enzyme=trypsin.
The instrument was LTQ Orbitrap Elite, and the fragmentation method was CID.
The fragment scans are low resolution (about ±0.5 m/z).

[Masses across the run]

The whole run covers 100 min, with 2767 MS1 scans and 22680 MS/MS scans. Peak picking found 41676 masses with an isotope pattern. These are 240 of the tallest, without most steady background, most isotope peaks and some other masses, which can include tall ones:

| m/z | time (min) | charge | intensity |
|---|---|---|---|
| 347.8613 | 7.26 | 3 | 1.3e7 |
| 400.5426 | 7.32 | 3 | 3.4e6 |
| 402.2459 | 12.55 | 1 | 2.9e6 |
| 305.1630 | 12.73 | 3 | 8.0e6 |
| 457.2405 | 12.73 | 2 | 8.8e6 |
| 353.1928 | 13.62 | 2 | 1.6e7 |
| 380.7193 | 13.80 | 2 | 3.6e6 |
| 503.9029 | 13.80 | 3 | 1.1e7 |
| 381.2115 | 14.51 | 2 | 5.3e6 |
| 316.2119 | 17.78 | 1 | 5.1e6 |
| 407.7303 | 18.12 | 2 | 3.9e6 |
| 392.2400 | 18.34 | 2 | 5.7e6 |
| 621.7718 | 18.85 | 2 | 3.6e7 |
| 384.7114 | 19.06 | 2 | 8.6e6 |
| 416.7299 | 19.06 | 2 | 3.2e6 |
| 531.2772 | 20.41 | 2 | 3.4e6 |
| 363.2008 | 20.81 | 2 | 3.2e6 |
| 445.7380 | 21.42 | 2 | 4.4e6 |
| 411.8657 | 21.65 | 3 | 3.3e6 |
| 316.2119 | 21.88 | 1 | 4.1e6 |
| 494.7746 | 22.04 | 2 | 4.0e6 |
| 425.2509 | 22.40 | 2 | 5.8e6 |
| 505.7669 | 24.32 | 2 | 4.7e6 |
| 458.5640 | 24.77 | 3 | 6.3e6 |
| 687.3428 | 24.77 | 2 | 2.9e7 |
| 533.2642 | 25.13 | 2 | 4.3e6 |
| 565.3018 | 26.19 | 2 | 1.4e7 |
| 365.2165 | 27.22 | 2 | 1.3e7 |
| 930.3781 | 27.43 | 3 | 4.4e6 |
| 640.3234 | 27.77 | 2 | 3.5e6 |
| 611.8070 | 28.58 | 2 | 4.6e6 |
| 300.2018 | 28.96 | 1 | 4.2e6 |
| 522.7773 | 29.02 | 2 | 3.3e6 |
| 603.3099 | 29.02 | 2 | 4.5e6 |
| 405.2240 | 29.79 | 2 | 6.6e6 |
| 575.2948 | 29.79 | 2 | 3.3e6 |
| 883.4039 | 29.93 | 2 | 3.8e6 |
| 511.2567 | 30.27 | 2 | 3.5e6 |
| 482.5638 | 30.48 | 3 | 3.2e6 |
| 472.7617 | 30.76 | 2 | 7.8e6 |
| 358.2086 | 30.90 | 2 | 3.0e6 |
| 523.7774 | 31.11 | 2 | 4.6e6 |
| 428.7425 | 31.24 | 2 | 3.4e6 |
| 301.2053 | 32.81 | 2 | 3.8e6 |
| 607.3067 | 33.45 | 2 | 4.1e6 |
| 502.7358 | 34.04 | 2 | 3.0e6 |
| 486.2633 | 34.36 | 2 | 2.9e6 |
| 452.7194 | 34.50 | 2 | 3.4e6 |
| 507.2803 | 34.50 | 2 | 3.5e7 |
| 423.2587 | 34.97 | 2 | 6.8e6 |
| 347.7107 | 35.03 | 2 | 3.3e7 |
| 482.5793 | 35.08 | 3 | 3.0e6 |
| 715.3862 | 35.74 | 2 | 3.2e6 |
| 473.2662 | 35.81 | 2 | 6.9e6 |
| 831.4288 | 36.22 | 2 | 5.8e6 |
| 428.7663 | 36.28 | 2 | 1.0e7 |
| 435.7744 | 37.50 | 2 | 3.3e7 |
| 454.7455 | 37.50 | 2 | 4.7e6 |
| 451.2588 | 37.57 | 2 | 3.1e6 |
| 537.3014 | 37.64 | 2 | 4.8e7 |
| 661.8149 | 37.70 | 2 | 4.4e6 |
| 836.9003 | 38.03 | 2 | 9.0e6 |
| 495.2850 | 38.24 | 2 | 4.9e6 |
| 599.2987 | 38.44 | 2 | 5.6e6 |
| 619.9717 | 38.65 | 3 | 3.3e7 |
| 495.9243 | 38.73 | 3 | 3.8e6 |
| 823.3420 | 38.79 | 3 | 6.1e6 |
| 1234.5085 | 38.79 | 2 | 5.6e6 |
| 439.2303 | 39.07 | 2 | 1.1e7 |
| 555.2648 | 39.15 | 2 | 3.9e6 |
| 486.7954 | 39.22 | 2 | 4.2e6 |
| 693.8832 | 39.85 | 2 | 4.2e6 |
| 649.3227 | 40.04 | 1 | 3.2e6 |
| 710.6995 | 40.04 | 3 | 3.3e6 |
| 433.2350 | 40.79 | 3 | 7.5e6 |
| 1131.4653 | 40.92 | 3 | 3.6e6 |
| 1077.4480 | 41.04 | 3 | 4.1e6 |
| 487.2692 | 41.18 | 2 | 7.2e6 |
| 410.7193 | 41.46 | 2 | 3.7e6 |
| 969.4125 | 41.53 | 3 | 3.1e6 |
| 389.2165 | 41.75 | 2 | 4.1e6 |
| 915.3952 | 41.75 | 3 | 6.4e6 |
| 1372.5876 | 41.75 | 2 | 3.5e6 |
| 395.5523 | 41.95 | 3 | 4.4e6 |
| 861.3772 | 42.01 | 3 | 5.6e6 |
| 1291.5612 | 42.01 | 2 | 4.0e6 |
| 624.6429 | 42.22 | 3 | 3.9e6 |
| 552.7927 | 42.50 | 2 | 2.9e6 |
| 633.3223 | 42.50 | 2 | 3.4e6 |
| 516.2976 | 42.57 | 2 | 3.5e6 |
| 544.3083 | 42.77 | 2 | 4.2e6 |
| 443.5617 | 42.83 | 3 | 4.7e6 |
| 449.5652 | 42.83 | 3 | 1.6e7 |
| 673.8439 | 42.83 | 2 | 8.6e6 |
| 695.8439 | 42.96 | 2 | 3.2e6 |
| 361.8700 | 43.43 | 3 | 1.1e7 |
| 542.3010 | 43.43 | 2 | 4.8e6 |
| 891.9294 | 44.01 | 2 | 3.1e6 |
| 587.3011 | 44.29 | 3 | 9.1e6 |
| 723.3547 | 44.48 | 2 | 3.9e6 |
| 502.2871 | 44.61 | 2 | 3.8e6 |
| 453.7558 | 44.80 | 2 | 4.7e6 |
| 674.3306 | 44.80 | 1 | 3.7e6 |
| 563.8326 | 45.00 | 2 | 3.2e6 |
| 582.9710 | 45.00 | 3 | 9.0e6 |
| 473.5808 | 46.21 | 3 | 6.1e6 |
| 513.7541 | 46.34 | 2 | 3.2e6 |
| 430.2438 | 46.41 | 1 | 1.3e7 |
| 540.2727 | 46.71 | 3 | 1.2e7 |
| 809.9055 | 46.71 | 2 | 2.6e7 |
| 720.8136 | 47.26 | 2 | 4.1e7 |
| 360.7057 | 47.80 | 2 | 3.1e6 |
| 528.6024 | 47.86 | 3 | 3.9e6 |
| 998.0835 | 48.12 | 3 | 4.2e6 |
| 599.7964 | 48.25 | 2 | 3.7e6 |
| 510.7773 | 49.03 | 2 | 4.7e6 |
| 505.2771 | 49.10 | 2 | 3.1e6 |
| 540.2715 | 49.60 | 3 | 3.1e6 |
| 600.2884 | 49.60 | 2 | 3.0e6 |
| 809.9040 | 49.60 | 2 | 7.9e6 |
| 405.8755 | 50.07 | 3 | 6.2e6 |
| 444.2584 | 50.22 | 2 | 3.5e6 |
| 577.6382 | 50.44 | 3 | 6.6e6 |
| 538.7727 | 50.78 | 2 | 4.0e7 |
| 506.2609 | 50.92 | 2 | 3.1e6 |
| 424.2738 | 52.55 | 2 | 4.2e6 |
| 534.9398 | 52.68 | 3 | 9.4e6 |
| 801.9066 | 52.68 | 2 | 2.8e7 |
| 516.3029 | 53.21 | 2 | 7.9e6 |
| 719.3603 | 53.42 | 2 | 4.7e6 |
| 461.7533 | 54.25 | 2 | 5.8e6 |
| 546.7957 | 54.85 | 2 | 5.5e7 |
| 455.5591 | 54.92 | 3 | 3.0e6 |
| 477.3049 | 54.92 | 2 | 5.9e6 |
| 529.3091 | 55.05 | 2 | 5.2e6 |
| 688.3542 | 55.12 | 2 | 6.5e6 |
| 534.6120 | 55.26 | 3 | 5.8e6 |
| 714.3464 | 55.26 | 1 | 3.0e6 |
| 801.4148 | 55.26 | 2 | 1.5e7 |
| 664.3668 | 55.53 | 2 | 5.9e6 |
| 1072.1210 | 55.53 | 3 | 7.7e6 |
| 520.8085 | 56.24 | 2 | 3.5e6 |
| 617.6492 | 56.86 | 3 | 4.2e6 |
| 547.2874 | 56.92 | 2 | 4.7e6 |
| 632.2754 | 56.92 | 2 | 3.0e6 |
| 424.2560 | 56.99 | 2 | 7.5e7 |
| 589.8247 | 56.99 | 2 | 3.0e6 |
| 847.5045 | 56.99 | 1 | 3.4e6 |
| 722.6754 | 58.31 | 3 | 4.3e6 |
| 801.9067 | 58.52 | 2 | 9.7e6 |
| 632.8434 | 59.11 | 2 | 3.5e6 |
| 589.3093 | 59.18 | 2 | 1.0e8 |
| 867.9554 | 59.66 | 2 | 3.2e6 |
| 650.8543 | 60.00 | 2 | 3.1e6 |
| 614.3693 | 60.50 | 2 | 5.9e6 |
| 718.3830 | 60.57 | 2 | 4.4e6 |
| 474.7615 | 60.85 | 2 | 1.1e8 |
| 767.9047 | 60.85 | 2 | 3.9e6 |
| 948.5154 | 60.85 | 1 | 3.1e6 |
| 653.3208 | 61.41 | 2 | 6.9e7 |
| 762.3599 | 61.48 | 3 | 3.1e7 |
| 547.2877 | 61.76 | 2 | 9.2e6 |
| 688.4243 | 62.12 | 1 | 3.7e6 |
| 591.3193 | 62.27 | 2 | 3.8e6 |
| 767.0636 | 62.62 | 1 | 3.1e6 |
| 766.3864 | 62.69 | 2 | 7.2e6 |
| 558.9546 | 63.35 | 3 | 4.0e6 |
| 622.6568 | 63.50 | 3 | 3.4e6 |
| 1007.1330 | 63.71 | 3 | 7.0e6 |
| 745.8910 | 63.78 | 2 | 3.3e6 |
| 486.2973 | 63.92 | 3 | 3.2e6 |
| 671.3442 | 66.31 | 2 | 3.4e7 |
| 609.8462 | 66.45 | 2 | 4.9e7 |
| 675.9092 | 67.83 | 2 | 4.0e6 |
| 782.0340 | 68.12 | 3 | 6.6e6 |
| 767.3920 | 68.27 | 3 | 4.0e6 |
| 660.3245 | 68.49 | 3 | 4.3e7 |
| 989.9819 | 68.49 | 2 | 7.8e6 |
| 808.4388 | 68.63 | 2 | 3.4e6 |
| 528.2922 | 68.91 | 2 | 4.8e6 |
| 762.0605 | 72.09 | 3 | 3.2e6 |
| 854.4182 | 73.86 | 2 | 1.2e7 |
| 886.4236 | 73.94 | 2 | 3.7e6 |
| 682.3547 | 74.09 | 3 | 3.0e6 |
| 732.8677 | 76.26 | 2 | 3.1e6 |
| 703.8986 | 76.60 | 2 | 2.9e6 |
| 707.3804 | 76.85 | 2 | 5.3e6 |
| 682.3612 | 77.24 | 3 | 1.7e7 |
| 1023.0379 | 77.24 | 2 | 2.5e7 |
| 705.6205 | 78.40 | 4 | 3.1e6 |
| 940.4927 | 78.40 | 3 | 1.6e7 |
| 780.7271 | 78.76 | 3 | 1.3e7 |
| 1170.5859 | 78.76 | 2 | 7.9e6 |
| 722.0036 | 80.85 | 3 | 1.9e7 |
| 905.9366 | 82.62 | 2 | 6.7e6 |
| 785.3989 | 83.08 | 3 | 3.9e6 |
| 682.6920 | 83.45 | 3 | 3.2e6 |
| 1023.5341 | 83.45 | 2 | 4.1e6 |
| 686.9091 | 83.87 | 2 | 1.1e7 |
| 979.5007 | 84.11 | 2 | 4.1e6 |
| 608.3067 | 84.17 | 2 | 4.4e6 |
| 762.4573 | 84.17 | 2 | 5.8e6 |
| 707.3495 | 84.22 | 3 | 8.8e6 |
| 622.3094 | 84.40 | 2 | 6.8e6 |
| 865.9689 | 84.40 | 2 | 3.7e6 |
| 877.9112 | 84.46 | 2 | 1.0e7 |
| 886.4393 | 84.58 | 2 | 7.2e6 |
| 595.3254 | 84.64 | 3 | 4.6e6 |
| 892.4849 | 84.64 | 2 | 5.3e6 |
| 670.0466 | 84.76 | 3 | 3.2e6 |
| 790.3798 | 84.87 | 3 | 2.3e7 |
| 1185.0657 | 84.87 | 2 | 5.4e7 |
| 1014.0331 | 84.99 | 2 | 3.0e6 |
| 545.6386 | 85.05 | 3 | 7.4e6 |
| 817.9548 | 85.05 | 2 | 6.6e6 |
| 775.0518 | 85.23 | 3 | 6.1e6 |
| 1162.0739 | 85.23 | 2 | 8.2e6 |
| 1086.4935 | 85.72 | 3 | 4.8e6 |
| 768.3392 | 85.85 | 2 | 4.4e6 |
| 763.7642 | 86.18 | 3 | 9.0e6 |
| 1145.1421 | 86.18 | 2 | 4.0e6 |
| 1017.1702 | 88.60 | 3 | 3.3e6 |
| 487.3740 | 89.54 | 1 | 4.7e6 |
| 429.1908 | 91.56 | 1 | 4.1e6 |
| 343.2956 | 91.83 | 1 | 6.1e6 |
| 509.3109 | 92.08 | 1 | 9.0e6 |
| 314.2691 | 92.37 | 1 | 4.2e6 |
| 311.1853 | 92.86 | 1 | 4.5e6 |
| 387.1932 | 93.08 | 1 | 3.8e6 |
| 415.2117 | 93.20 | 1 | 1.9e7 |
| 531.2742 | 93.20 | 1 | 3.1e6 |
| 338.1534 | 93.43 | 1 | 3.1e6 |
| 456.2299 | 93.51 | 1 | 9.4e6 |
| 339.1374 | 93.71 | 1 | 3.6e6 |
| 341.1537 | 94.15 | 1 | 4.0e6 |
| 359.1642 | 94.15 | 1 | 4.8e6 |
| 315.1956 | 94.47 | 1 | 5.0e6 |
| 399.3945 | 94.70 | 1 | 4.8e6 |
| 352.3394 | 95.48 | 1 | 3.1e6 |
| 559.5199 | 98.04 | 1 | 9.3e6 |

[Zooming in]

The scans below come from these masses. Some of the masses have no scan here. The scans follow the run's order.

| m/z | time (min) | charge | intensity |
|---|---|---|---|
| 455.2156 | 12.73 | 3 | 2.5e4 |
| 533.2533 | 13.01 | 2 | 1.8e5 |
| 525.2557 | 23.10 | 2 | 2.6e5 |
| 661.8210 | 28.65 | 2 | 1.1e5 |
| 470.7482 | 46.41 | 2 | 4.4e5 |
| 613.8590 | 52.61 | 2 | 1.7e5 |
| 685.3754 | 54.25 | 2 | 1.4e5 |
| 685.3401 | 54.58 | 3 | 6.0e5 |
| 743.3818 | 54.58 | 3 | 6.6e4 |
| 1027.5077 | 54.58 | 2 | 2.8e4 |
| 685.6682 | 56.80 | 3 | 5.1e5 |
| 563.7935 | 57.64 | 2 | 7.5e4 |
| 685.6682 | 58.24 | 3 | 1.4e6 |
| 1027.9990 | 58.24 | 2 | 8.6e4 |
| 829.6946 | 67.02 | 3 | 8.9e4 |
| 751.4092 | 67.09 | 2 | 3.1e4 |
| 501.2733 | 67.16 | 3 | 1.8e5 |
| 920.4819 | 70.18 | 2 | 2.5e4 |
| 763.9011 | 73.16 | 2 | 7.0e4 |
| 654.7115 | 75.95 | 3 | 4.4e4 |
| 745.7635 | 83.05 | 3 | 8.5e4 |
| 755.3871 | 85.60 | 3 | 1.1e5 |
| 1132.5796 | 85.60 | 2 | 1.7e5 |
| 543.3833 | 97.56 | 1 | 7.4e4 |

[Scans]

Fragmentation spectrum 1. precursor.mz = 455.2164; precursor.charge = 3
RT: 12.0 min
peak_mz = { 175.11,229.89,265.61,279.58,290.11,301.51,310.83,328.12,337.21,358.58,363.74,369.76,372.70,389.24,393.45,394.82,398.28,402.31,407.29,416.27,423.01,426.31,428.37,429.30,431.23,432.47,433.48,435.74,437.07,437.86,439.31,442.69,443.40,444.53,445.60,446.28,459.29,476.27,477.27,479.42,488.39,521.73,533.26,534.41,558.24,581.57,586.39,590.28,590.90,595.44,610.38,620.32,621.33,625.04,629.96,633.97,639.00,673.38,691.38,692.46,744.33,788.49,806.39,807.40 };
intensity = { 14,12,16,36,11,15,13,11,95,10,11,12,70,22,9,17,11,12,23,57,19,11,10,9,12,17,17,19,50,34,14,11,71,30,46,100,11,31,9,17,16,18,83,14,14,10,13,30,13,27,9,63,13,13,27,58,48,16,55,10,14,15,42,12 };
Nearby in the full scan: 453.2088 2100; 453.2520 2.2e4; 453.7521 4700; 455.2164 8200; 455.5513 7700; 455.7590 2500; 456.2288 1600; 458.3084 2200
Assignment: PSHHVDASGSVDR
Conf.: near certain, 99%
Other contenders: n/a
Matched peaks: 175.11 is y1, 279.58 is b5 2+, 290.11 is y2, 310.83 is y6 2+, 337.21 is b6 2+, 372.70 is b7 2+, 389.24 is y3, 416.27 is b8 2+, 431.23 is a4, 459.29 is b4 or y4-NH3, 476.27 is y4, 477.27 is y4 isotope, 479.42 is b10-H2O 2+, 488.39 is b10 2+, 521.73 is y10 2+, 533.26 is y5, 534.41 is y5 isotope, 558.24 is b5, 586.39 is b12-H2O 2+, 590.28 is y11 2+, 595.44 is b12 2+, 620.32 is y6, 621.33 is y6 isotope, 633.97 is y12 2+, 673.38 is b6 or y7-H2O, 691.38 is y7, 692.46 is y7 isotope, 744.33 is b7, 806.39 is y8, 807.40 is y8 isotope

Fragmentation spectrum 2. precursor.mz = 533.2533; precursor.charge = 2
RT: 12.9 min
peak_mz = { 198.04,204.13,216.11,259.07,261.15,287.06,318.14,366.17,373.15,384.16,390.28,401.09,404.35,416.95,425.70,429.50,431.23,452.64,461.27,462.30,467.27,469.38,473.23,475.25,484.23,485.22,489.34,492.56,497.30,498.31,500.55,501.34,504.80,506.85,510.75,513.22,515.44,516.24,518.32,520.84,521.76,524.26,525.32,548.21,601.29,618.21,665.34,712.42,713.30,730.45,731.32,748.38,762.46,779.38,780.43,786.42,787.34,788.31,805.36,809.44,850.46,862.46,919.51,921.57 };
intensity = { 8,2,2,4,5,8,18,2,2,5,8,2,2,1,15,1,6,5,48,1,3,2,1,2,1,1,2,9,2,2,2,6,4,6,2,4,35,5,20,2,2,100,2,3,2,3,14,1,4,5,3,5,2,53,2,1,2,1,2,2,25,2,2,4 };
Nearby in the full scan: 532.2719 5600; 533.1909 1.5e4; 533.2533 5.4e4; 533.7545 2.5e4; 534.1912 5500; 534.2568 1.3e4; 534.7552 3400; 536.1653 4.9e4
Assignment: GSAANM[Oxidation]SLGGGK
Conf.: near certain, 99%
Other contenders: n/a
Matched peaks: 198.04 is b3-H2O, 204.13 is y2, 216.11 is b3, 259.07 is a4, 261.15 is y3, 287.06 is b4, 318.14 is y4, 384.16 is b5-NH3, 390.28 is y8 2+, 401.09 is b5, 425.70 is y9 2+, 431.23 is y5, 461.27 is y10 2+, 501.34 is y6-NH3, 504.80 is y11 2+, 518.32 is y6, 524.26 is p-H2O 2+, 548.21 is b6, 618.21 is b7-NH3, 665.34 is y7, 730.45 is b8-H2O, 748.38 is b8, 779.38 is y8, 780.43 is y8 isotope, 787.34 is b9-H2O, 805.36 is b9, 850.46 is y9, 862.46 is b10, 919.51 is b11, 921.57 is y10

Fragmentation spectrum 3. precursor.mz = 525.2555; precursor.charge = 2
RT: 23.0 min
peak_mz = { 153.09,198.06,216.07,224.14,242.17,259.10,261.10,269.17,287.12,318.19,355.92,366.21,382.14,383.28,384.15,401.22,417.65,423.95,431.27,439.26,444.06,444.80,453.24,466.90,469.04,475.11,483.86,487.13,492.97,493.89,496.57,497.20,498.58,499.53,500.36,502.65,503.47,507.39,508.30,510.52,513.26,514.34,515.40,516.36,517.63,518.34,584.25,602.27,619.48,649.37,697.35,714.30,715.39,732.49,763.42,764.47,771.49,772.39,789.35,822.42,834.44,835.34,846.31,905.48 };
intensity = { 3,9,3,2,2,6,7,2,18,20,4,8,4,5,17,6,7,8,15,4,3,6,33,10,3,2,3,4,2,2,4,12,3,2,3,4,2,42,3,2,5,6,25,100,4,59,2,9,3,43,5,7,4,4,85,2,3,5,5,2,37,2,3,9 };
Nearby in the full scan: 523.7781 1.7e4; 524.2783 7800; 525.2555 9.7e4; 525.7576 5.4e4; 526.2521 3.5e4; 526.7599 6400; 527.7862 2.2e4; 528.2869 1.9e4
Relative to scan 2, the neutral mass is about 16.00 Da lighter. Recurring here: scan 2's b3, b4, b5, y3, y4, y5 and y6. Shifted by that mass: scan 2's b8 to 732.49, b9 to 789.35, b10 to 846.31, y7 to 649.37, y8 to 763.42.
Assignment: GSAANMSLGGGK
Conf.: near certain, 99%
Other contenders: n/a
Matched peaks: 198.06 is b3-H2O, 216.07 is b3, 259.10 is a4, 261.10 is y3, 269.17 is b4-H2O, 287.12 is b4, 318.19 is y4, 383.28 is b5-H2O, 384.15 is b5-NH3, 401.22 is b5, 431.27 is y5, 453.24 is y10 2+, 497.20 is y11 2+, 500.36 is y6-H2O, 516.36 is p-H2O 2+, 518.34 is y6, 602.27 is b7-NH3, 649.37 is y7, 714.30 is b8-H2O, 732.49 is b8, 763.42 is y8, 764.47 is y8 isotope, 772.39 is b9-NH3, 789.35 is b9, 834.44 is y9, 835.34 is y9 isotope, 846.31 is b10, 905.48 is y10

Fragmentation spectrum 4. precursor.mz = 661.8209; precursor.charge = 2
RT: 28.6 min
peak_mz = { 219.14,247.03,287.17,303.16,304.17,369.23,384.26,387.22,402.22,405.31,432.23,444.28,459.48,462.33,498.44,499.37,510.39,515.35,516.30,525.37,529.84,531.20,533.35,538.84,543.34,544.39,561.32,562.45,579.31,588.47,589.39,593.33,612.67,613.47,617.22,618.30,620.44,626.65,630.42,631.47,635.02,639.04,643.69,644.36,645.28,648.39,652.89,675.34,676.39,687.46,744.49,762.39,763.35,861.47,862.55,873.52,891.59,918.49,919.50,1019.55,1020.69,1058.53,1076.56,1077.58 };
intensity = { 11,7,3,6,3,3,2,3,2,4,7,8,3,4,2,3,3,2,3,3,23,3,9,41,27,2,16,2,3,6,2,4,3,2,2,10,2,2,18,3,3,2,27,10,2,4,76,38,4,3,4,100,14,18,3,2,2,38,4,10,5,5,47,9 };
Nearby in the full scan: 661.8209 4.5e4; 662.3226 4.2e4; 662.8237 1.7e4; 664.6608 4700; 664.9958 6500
Assignment: FVGTGVSGGEEGAR
Conf.: near certain, 99%
Other contenders: n/a
Matched peaks: 219.14 is a2, 303.16 is y3, 304.17 is b3, 387.22 is b4-H2O, 405.31 is b4, 432.23 is y4, 444.28 is b5-H2O, 462.33 is b5, 510.39 is y11 2+, 529.84 is y12-H2O 2+, 533.35 is a6, 538.84 is y12 2+, 543.34 is b6-H2O or y5-H2O, 561.32 is y5 or b6, 588.47 is y13 2+, 618.30 is y6, 620.44 is a7, 630.42 is b7-H2O, 631.47 is b7-H2O isotope, 648.39 is b7, 652.89 is p-H2O 2+, 675.34 is y7, 676.39 is y7 isotope, 687.46 is b8-H2O, 762.39 is y8, 763.35 is y8 isotope, 861.47 is y9, 862.55 is y9 isotope, 873.52 is b10-H2O, 918.49 is y10, 919.50 is y10 isotope, 1019.55 is y11, 1020.69 is y11 isotope, 1058.53 is y12-H2O, 1076.56 is y12, 1077.58 is b12

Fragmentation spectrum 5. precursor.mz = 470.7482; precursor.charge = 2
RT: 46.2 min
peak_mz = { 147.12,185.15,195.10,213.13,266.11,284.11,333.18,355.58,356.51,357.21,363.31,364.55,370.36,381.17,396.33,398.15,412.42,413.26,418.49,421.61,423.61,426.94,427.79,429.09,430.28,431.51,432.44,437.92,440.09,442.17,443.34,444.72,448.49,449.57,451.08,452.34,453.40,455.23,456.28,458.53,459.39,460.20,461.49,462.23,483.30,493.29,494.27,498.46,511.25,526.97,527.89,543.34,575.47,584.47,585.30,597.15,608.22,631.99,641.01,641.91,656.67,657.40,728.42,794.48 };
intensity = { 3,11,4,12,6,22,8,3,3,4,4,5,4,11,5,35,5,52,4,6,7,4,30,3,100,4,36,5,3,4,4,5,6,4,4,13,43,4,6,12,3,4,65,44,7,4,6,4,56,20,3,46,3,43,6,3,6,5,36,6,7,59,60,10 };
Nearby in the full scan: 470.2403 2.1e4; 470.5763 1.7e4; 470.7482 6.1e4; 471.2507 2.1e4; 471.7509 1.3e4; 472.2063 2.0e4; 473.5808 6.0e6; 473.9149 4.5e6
Assignment: DPANIPWK
Conf.: near certain, 99%
Other contenders: n/a
Matched peaks: 147.12 is y1, 185.15 is a2, 195.10 is b2-H2O, 213.13 is b2, 266.11 is b3-H2O, 284.11 is b3, 333.18 is y2, 381.17 is b4-NH3, 398.15 is b4, 413.26 is y7 2+ or y3-NH3, 430.28 is y3, 461.49 is p-H2O 2+, 483.30 is a5, 493.29 is b5-H2O, 494.27 is b5-NH3, 511.25 is b5, 543.34 is y4, 608.22 is b6, 657.40 is y5, 728.42 is y6, 794.48 is b7

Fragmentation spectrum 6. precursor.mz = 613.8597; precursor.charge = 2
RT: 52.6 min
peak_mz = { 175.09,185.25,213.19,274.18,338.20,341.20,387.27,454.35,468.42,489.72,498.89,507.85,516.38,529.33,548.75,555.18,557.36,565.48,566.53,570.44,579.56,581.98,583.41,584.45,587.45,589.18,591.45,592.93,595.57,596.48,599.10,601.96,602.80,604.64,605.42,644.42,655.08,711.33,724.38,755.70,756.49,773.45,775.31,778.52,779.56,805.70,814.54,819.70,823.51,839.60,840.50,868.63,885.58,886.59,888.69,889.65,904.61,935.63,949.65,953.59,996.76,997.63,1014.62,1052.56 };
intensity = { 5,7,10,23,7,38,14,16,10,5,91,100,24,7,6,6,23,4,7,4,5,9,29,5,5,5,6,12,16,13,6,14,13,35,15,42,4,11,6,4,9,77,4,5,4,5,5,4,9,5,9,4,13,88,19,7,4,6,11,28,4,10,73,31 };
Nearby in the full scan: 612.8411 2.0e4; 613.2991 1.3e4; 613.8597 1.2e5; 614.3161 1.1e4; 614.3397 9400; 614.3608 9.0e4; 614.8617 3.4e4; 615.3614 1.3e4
Assignment: IVQLEQELVR
Conf.: near certain, 99%
Other contenders: n/a
Matched peaks: 175.09 is y1, 185.25 is a2, 213.19 is b2, 274.18 is y2, 341.20 is b3, 387.27 is y3, 454.35 is b4, 498.89 is y8-H2O 2+, 507.85 is y8 2+, 516.38 is y4, 557.36 is y9 2+, 565.48 is b5-H2O, 583.41 is b5, 584.45 is b5 isotope, 604.64 is p-H2O 2+, 644.42 is y5, 711.33 is b6, 756.49 is y6-NH3, 773.45 is y6, 823.51 is b7-NH3, 840.50 is b7, 868.63 is y7-H2O, 886.59 is y7, 935.63 is b8-H2O, 953.59 is b8, 997.63 is y8-NH3, 1014.62 is y8, 1052.56 is b9

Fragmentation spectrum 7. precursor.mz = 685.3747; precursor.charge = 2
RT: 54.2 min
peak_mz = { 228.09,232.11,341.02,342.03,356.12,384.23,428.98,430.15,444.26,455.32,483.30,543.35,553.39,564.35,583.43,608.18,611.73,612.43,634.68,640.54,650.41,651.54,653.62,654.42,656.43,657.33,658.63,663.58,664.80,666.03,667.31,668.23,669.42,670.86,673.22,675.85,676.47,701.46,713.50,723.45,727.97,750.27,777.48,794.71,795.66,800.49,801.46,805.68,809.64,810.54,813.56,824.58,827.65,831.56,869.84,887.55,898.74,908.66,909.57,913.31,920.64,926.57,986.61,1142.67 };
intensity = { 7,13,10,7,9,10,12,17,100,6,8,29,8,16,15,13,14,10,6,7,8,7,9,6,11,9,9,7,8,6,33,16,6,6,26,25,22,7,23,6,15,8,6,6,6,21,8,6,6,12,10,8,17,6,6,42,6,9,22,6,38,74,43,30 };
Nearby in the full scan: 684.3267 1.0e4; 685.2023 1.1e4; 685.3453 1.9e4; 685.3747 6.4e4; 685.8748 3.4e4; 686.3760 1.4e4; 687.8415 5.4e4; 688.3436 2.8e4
Assignment: NIGVVSSGLVPDGR
Conf.: near certain, 99%
Other contenders: n/a
Matched peaks: 228.09 is b2, 232.11 is y2, 384.23 is b4, 444.26 is y4, 455.32 is a5, 483.30 is b5, 543.35 is y5, 553.39 is b6-NH3, 656.43 is y6, 676.47 is p-H2O 2+, 713.50 is y7, 800.49 is y8, 801.46 is y8 isotope, 809.64 is b9-H2O, 810.54 is b9-NH3, 827.65 is b9, 887.55 is y9, 908.66 is b10-H2O, 909.57 is b10-NH3, 926.57 is b10, 986.61 is y10, 1142.67 is y12

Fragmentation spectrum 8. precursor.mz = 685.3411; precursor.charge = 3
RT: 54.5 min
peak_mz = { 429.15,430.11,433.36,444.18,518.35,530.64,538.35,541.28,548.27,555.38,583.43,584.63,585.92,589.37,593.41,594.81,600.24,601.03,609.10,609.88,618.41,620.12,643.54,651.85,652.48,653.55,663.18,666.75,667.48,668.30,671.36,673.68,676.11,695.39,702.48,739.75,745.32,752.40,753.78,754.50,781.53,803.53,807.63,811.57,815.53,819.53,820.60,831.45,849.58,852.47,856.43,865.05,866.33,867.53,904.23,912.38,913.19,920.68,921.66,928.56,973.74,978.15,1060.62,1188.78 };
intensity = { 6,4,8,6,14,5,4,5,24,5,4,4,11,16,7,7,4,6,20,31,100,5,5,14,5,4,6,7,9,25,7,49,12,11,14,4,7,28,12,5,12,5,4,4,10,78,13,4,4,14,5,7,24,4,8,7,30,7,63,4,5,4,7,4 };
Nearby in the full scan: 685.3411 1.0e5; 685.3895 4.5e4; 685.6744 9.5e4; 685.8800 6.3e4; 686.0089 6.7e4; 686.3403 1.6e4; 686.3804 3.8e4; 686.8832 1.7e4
Assignment: VLLDLHGAPGSQNGFDNSGR
Conf.: near certain, 99%
Other contenders: n/a
Matched peaks: 433.36 is y4, 541.28 is y10 2+, 548.27 is y5, 585.92 is b12-H2O 2+, 618.41 is y12 2+, 651.85 is b13 2+, 695.39 is y6, 752.40 is y7, 753.78 is b15 2+, 807.63 is y16 2+, 811.57 is b16 2+, 819.53 is b8, 820.60 is b8 isotope, 865.05 is y17 2+, 866.33 is y8, 921.66 is y18 2+, 973.74 is b10, 978.15 is y19 2+, 1060.62 is b11, 1188.78 is b12

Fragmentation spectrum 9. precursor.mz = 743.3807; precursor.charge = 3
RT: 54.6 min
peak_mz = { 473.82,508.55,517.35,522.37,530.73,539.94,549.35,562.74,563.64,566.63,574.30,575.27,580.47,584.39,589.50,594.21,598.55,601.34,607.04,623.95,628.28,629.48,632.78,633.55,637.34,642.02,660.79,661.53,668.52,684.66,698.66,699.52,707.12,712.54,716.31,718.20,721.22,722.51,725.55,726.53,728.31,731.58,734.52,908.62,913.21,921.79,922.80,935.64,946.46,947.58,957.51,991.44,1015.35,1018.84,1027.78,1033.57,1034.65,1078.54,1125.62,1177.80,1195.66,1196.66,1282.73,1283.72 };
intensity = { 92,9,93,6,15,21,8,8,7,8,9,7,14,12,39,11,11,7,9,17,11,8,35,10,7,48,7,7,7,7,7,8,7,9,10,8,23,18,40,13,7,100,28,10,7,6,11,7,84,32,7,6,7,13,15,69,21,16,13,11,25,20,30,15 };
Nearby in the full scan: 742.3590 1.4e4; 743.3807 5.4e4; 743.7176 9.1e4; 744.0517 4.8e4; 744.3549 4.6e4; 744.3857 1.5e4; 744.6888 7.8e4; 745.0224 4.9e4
Assignment: N[Deamidated]GTILHGTITSVSPQM[Oxidation]NTALR
Conf.: very likely, 90%
Other contenders: n/a
Matched peaks: 473.82 is y8 2+, 517.35 is y9 2+, 539.94 is b11-H2O 2+, 574.30 is y5, 589.50 is b12-H2O 2+, 598.55 is b12 2+, 601.34 is y11-H2O 2+, 637.34 is b6, 642.02 is b13 2+, 660.79 is y12 2+, 908.62 is b9, 921.79 is y17 2+, 935.64 is b18 2+, 946.46 is y8, 947.58 is y8 isotope, 1027.78 is b20 2+, 1033.57 is y9, 1034.65 is y9 isotope, 1078.54 is b11-H2O, 1195.66 is b12, 1196.66 is b12 isotope, 1282.73 is b13, 1283.72 is b13 isotope

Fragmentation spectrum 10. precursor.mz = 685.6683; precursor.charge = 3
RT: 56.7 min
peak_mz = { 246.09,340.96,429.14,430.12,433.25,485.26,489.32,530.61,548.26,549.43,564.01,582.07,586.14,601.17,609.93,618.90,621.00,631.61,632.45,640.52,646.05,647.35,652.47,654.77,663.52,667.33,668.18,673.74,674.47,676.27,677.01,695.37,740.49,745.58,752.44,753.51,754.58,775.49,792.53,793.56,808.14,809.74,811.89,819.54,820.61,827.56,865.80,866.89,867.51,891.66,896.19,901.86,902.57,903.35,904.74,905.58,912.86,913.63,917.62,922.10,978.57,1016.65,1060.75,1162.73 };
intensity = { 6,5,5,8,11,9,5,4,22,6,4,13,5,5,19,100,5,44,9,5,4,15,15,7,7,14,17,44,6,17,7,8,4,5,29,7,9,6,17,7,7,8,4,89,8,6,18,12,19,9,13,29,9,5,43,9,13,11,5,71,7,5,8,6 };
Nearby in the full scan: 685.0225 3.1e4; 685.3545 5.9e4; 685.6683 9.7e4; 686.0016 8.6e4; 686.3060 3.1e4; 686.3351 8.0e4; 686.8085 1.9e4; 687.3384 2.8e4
Relative to scan 8, this peptide measures about 0.98 Da heavier. Recurring here: scan 8's b11, b16 2+, y4, y5, y6, y7, y12 2+ and y18 2+.
Assignment: VLLDLHGAPGSQN[Deamidated]GFDNSGR
Conf.: near certain, 98%
Other contenders: n/a
Matched peaks: 433.25 is y4, 548.26 is y5, 549.43 is y5 isotope, 609.93 is y12-H2O 2+, 618.90 is y12 2+, 652.47 is b13 2+, 695.37 is y6, 752.44 is y7, 753.51 is y7 isotope, 754.58 is b15 2+, 808.14 is y16 2+, 811.89 is b16 2+, 819.54 is b8, 820.61 is b8 isotope, 865.80 is y17 2+, 867.51 is y8, 912.86 is b18 2+ or y18-H2O 2+, 922.10 is y18 2+, 1060.75 is b11

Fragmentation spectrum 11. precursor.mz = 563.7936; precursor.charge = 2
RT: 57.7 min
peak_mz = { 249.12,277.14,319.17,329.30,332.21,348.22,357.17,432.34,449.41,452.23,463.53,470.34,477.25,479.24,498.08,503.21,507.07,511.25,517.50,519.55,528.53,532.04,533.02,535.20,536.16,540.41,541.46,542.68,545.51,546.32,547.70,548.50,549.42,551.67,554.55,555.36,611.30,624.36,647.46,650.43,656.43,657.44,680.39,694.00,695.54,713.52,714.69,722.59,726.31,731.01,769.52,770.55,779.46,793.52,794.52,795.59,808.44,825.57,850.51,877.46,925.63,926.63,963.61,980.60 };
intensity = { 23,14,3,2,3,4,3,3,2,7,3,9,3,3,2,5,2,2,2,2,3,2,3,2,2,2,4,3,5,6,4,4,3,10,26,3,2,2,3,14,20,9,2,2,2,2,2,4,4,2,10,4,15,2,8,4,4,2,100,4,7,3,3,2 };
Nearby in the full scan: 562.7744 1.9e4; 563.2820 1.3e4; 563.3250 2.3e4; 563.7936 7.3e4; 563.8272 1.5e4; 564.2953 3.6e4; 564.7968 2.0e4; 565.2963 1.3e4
Assignment: YLAEFALGDK
Conf.: near certain, 99%
Other contenders: n/a
Matched peaks: 249.12 is a2, 277.14 is b2, 319.17 is y3, 348.22 is b3, 432.34 is y4, 477.25 is b4, 554.55 is p-H2O 2+, 624.36 is b5, 650.43 is y6, 779.46 is y7, 808.44 is b7, 850.51 is y8, 963.61 is y9

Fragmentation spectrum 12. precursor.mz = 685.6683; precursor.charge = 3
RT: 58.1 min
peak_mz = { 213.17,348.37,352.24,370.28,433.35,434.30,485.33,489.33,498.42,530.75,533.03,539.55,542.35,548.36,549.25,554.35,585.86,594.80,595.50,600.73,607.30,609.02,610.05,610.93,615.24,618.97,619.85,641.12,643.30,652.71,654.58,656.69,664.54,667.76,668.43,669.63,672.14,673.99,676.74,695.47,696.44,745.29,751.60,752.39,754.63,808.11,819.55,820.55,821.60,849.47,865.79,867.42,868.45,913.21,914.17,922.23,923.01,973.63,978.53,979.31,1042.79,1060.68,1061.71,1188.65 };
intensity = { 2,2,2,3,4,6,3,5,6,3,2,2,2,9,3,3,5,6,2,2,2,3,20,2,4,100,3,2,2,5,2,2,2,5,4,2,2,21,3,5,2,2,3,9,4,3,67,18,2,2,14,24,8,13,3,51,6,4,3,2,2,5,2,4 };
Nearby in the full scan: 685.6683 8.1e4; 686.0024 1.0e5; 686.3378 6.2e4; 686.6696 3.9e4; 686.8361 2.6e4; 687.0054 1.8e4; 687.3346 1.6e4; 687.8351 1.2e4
Same precursor as scan 10. Recurring here: that scan's y5, y6, y7, y8, y12 2+, y16 2+, y17 2+ and y18 2+.
Assignment: VLLDLHGAPGSQN[Deamidated]GFDNSGR
Conf.: near certain, 99%
Other contenders: n/a
Matched peaks: 433.35 is y4, 434.30 is y8 2+, 498.42 is y9 2+, 548.36 is y5, 549.25 is y5 isotope, 554.35 is b5, 585.86 is b12-H2O 2+, 610.05 is y12-H2O 2+, 618.97 is y12 2+, 673.99 is y14-H2O 2+, 695.47 is y6, 696.44 is y6 isotope, 751.60 is y15 2+, 752.39 is y7, 754.63 is b15 2+, 808.11 is y16 2+, 819.55 is b8, 820.55 is b8 isotope, 865.79 is y17 2+, 867.42 is y8, 868.45 is y8 isotope, 922.23 is y18 2+, 973.63 is b10, 1060.68 is b11, 1061.71 is b11 isotope, 1188.65 is b12

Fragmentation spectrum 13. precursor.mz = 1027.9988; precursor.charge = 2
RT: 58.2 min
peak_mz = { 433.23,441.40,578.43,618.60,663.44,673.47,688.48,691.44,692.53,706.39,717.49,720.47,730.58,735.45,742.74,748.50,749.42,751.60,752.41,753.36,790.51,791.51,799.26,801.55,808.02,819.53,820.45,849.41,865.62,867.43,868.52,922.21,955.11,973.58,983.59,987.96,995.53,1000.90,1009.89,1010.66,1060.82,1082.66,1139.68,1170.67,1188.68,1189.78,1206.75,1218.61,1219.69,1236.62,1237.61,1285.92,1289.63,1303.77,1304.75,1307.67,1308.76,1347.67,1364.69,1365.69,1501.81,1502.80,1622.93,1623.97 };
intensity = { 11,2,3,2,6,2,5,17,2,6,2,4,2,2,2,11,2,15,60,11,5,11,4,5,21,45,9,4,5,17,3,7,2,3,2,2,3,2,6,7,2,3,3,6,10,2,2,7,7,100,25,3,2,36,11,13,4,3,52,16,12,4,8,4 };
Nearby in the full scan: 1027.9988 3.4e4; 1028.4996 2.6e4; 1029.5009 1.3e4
The same neutral mass as scan 10, at another charge, but 2 min later. Recurring here: that scan's b8, y4, y7, y8, y16 2+, y17 2+ and y18 2+.
Assignment: VLLDLHGAPGSQN[Deamidated]GFDNSGR
Conf.: near certain, 98%
Other contenders: n/a
Matched peaks: 433.23 is y4, 441.40 is b4, 663.44 is a6, 673.47 is b6-H2O, 691.44 is b6, 692.53 is b6 isotope, 720.47 is a7, 730.58 is b7-H2O, 735.45 is y7-NH3, 748.50 is b7, 749.42 is b7 isotope, 751.60 is y15 2+, 752.41 is y7, 753.36 is y7 isotope, 791.51 is a8, 801.55 is b8-H2O, 808.02 is y16 2+, 819.53 is b8, 820.45 is b8 isotope, 849.41 is y8-H2O, 865.62 is y17 2+, 867.43 is y8, 868.52 is y8 isotope, 922.21 is y18 2+, 973.58 is b10, 995.53 is y9, 1082.66 is y10, 1139.68 is y11, 1170.67 is b12-H2O, 1188.68 is b12, 1189.78 is b12 isotope, 1218.61 is y12-H2O, 1219.69 is y12-H2O isotope, 1236.62 is y12, 1237.61 is y12 isotope, 1289.63 is y13-H2O, 1303.77 is b13, 1304.75 is b13 isotope, 1307.67 is y13, 1308.76 is y13 isotope, 1347.67 is y14-NH3, 1364.69 is y14, 1365.69 is y14 isotope, 1501.81 is y15, 1502.80 is y15 isotope, 1622.93 is b16, 1623.97 is b16 isotope

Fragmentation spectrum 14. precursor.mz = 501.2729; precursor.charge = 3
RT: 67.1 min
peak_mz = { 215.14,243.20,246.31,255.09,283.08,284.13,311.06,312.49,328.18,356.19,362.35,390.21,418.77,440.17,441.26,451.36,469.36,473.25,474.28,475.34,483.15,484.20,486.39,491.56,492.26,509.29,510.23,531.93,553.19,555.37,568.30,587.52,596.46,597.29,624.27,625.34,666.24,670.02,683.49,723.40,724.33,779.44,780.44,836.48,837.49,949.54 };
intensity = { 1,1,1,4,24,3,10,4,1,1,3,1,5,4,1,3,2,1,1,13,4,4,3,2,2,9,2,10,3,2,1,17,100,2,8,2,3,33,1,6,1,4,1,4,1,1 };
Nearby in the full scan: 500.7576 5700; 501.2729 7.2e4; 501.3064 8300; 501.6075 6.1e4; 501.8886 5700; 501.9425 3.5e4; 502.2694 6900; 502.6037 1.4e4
Assignment: YFEIILVDPQHK
Conf.: near certain, 99%
Other contenders: n/a
Matched peaks: 255.09 is y4 2+, 283.08 is a2, 311.06 is b2, 362.35 is y6 2+, 418.77 is y7 2+, 440.17 is b3, 441.26 is b3 isotope, 475.34 is y8 2+, 492.26 is y4-NH3, 509.29 is y4, 510.23 is y4 isotope, 531.93 is y9 2+, 553.19 is b4, 587.52 is y10-H2O 2+, 596.46 is y10 2+, 624.27 is y5, 625.34 is y5 isotope, 666.24 is b5, 670.02 is y11 2+, 723.40 is y6, 724.33 is y6 isotope, 779.44 is b6, 780.44 is b6 isotope, 836.48 is y7, 837.49 is y7 isotope, 949.54 is y8

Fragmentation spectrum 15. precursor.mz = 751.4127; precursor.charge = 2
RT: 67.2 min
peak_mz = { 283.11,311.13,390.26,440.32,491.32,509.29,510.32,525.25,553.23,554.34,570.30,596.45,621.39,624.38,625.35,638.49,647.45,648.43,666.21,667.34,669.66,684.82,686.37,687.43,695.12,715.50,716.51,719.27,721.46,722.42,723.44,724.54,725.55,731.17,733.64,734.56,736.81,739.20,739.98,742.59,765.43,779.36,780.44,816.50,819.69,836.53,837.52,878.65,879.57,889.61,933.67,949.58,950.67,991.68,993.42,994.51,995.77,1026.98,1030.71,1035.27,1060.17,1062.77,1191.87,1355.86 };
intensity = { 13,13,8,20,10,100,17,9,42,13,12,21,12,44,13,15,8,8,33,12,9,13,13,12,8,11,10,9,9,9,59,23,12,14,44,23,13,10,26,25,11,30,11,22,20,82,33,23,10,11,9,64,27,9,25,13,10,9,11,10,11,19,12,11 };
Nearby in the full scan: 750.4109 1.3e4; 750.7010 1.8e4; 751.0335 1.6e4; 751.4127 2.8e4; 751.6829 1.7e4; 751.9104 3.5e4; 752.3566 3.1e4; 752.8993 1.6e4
The same neutral mass as scan 14, in a different charge state and at about the same time. Recurring here: scan 14's b5, b6, y4, y5, y6, y7, y8 and y10 2+.
Assignment: YFEIILVDPQHK
Conf.: very likely, 90%
Other contenders: n/a
Matched peaks: 283.11 is a2, 311.13 is b2, 440.32 is b3, 491.32 is y4-H2O, 509.29 is y4, 510.32 is y4 isotope, 525.25 is a4, 553.23 is b4, 554.34 is b4 isotope, 596.45 is y10 2+, 624.38 is y5, 625.35 is y5 isotope, 638.49 is a5, 666.21 is b5, 667.34 is b5 isotope, 723.44 is y6, 724.54 is y6 isotope, 742.59 is p-H2O 2+, 779.36 is b6, 780.44 is b6 isotope, 836.53 is y7, 837.52 is y7 isotope, 878.65 is b7, 879.57 is b7 isotope, 949.58 is y8, 950.67 is y8 isotope, 993.42 is b8, 994.51 is b8 isotope, 1062.77 is y9, 1191.87 is y10, 1355.86 is b11

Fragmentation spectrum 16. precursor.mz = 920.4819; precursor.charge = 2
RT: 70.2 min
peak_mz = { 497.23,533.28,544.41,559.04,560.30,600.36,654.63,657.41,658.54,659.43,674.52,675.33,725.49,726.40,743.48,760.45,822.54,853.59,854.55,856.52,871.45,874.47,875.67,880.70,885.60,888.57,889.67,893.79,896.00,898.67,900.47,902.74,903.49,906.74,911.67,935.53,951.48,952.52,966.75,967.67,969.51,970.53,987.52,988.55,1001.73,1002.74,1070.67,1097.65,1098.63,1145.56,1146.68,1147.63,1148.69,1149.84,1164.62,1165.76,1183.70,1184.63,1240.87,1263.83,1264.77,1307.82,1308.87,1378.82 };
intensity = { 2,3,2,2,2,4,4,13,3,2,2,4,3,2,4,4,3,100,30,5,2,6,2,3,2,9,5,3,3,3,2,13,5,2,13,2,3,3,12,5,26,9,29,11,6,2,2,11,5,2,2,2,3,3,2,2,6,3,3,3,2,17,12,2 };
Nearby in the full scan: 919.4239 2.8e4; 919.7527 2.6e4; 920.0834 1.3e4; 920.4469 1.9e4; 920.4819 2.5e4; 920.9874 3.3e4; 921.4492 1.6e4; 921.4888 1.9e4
Assignment: ATDTGSPIMIPVGPGTLGR
Conf.: very likely, 90%
Other contenders: n/a
Matched peaks: 533.28 is b6, 600.36 is y6, 654.63 is y13 2+, 657.41 is y7, 658.54 is y7 isotope, 725.49 is b8-H2O, 743.48 is b8, 853.59 is y9, 854.55 is y9 isotope, 856.52 is b9-H2O, 874.47 is b9, 911.67 is p-H2O 2+, 966.75 is y10, 967.67 is y10 isotope, 969.51 is b10-H2O, 970.53 is b10-H2O isotope, 987.52 is b10, 988.55 is b10 isotope, 1097.65 is y11, 1098.63 is y11 isotope, 1183.70 is b12, 1184.63 is b12 isotope, 1307.82 is y13, 1308.87 is y13 isotope

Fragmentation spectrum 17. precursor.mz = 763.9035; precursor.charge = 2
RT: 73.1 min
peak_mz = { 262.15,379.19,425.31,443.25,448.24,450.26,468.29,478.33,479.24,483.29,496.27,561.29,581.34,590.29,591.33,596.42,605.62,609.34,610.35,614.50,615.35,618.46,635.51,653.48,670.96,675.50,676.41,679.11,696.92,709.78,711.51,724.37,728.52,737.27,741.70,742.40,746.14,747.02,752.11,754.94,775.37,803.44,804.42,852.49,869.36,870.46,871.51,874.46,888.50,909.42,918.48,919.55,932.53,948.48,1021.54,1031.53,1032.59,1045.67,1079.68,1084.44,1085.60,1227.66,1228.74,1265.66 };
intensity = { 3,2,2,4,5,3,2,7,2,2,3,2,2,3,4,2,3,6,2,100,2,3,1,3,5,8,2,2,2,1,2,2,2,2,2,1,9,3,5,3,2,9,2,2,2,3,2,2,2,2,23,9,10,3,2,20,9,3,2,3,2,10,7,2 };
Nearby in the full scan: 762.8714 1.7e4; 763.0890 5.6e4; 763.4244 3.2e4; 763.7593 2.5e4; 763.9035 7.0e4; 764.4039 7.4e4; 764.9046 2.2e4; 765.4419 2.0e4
Assignment: Q[Deamidated]GLPVIDQGGLWSR
Conf.: near certain, 99%
Other contenders: n/a
Matched peaks: 262.15 is y2, 448.24 is y3, 468.29 is a5, 478.33 is b5-H2O, 496.27 is b5, 561.29 is y4, 591.33 is b6-H2O, 609.34 is b6, 610.35 is b6 isotope, 614.50 is y11 2+, 618.46 is y5, 670.96 is y12 2+, 675.50 is y6, 676.41 is y6 isotope, 724.37 is b7, 754.94 is p-H2O 2+, 803.44 is y7, 804.42 is y7 isotope, 852.49 is b8, 918.48 is y8, 919.55 is y8 isotope, 948.48 is b10-H2O, 1031.53 is y9, 1032.59 is y9 isotope, 1227.66 is y11, 1228.74 is y11 isotope, 1265.66 is b12

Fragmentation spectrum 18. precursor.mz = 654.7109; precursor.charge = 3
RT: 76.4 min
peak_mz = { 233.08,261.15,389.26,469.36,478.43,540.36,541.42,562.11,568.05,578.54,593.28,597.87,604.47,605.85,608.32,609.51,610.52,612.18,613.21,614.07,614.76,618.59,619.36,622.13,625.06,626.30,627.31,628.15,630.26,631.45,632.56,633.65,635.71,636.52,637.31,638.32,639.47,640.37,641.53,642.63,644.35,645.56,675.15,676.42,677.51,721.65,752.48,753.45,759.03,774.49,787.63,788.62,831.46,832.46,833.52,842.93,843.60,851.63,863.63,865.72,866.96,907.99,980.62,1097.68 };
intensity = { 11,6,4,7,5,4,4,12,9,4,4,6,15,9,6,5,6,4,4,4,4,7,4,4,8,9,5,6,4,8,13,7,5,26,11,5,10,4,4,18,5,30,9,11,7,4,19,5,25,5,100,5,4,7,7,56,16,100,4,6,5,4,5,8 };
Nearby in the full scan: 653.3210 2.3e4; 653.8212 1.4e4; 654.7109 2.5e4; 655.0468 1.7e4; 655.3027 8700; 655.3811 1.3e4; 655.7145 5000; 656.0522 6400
Assignment: unassigned

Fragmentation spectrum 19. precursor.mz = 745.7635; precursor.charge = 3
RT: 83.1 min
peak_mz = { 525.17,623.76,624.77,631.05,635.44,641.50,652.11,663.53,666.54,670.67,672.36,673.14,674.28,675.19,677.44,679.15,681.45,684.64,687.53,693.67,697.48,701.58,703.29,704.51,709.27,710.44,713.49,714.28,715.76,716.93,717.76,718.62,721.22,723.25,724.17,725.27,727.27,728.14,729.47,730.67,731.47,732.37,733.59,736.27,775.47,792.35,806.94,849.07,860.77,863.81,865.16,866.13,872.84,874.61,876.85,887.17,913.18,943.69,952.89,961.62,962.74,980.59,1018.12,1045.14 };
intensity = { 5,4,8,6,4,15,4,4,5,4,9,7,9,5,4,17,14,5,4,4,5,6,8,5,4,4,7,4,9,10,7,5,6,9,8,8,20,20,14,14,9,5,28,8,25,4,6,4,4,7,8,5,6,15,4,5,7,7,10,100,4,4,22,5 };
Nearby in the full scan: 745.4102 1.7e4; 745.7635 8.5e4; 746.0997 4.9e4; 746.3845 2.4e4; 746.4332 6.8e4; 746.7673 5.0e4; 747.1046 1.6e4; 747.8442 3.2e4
Assignment: TVIPVIGGHSGETIVPLFSLAK
Conf.: near certain, 99%
Other contenders: n/a
Matched peaks: 624.77 is b13 2+, 641.50 is y19 3+, 679.15 is y20 3+, 681.45 is y13 2+ or b14 2+, 775.47 is y7, 874.61 is y8 or b9, 961.62 is b10 or y19 2+, 1018.12 is y20 2+, 1045.14 is b21 2+

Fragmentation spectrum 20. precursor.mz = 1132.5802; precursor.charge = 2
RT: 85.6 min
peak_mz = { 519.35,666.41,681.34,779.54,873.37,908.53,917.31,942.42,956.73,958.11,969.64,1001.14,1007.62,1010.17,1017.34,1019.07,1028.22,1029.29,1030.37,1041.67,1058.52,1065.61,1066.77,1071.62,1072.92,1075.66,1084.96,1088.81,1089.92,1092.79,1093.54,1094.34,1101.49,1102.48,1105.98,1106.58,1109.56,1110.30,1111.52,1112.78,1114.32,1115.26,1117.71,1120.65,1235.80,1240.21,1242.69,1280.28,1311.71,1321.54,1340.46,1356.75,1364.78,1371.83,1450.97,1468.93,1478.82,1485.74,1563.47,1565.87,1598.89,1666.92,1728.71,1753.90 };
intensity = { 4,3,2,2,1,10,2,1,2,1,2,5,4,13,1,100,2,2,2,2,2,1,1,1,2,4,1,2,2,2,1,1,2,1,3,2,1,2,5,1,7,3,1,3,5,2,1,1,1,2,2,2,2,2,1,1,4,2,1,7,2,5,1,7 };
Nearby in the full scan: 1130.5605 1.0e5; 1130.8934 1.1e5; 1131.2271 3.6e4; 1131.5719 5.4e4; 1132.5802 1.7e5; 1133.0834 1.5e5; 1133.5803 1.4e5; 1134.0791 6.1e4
Assignment: NLPWSTSNEDLVELFTTIGK
Conf.: near certain, 99%
Other contenders: n/a
Matched peaks: 519.35 is y5, 666.41 is y6, 779.54 is y7, 908.53 is y8, 1007.62 is y9, 1010.17 is y18-H2O 2+, 1019.07 is y18 2+, 1075.66 is y19 2+, 1120.65 is y10, 1235.80 is y11, 1356.75 is b12, 1364.78 is y12, 1478.82 is y13, 1485.74 is b13, 1565.87 is y14, 1666.92 is y15, 1753.90 is y16

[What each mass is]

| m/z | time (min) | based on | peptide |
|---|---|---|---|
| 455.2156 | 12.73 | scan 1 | PSHHVDASGSVDR |
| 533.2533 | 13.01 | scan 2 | GSAANM[Oxidation]SLGGGK |
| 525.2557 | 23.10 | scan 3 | GSAANMSLGGGK |
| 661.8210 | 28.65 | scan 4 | FVGTGVSGGEEGAR |
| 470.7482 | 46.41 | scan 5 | DPANIPWK |
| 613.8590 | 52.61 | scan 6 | IVQLEQELVR |
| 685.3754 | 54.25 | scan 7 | NIGVVSSGLVPDGR |
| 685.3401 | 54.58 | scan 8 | VLLDLHGAPGSQNGFDNSGR |
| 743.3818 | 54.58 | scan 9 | N[Deamidated]GTILHGTITSVSPQM[Oxidation]NTALR |
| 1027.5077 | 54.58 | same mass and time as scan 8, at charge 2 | VLLDLHGAPGSQNGFDNSGR |
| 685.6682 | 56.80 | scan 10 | VLLDLHGAPGSQN[Deamidated]GFDNSGR |
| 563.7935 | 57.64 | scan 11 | YLAEFALGDK |
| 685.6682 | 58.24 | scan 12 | VLLDLHGAPGSQN[Deamidated]GFDNSGR |
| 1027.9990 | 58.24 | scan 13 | VLLDLHGAPGSQN[Deamidated]GFDNSGR |
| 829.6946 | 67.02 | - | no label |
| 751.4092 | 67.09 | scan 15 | YFEIILVDPQHK |
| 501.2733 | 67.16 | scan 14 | YFEIILVDPQHK |
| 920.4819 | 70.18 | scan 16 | ATDTGSPIMIPVGPGTLGR |
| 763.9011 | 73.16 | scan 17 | Q[Deamidated]GLPVIDQGGLWSR |
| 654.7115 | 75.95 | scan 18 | no label |
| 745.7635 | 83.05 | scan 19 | TVIPVIGGHSGETIVPLFSLAK |
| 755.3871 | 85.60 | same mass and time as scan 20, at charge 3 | NLPWSTSNEDLVELFTTIGK |
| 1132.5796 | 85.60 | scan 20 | NLPWSTSNEDLVELFTTIGK |
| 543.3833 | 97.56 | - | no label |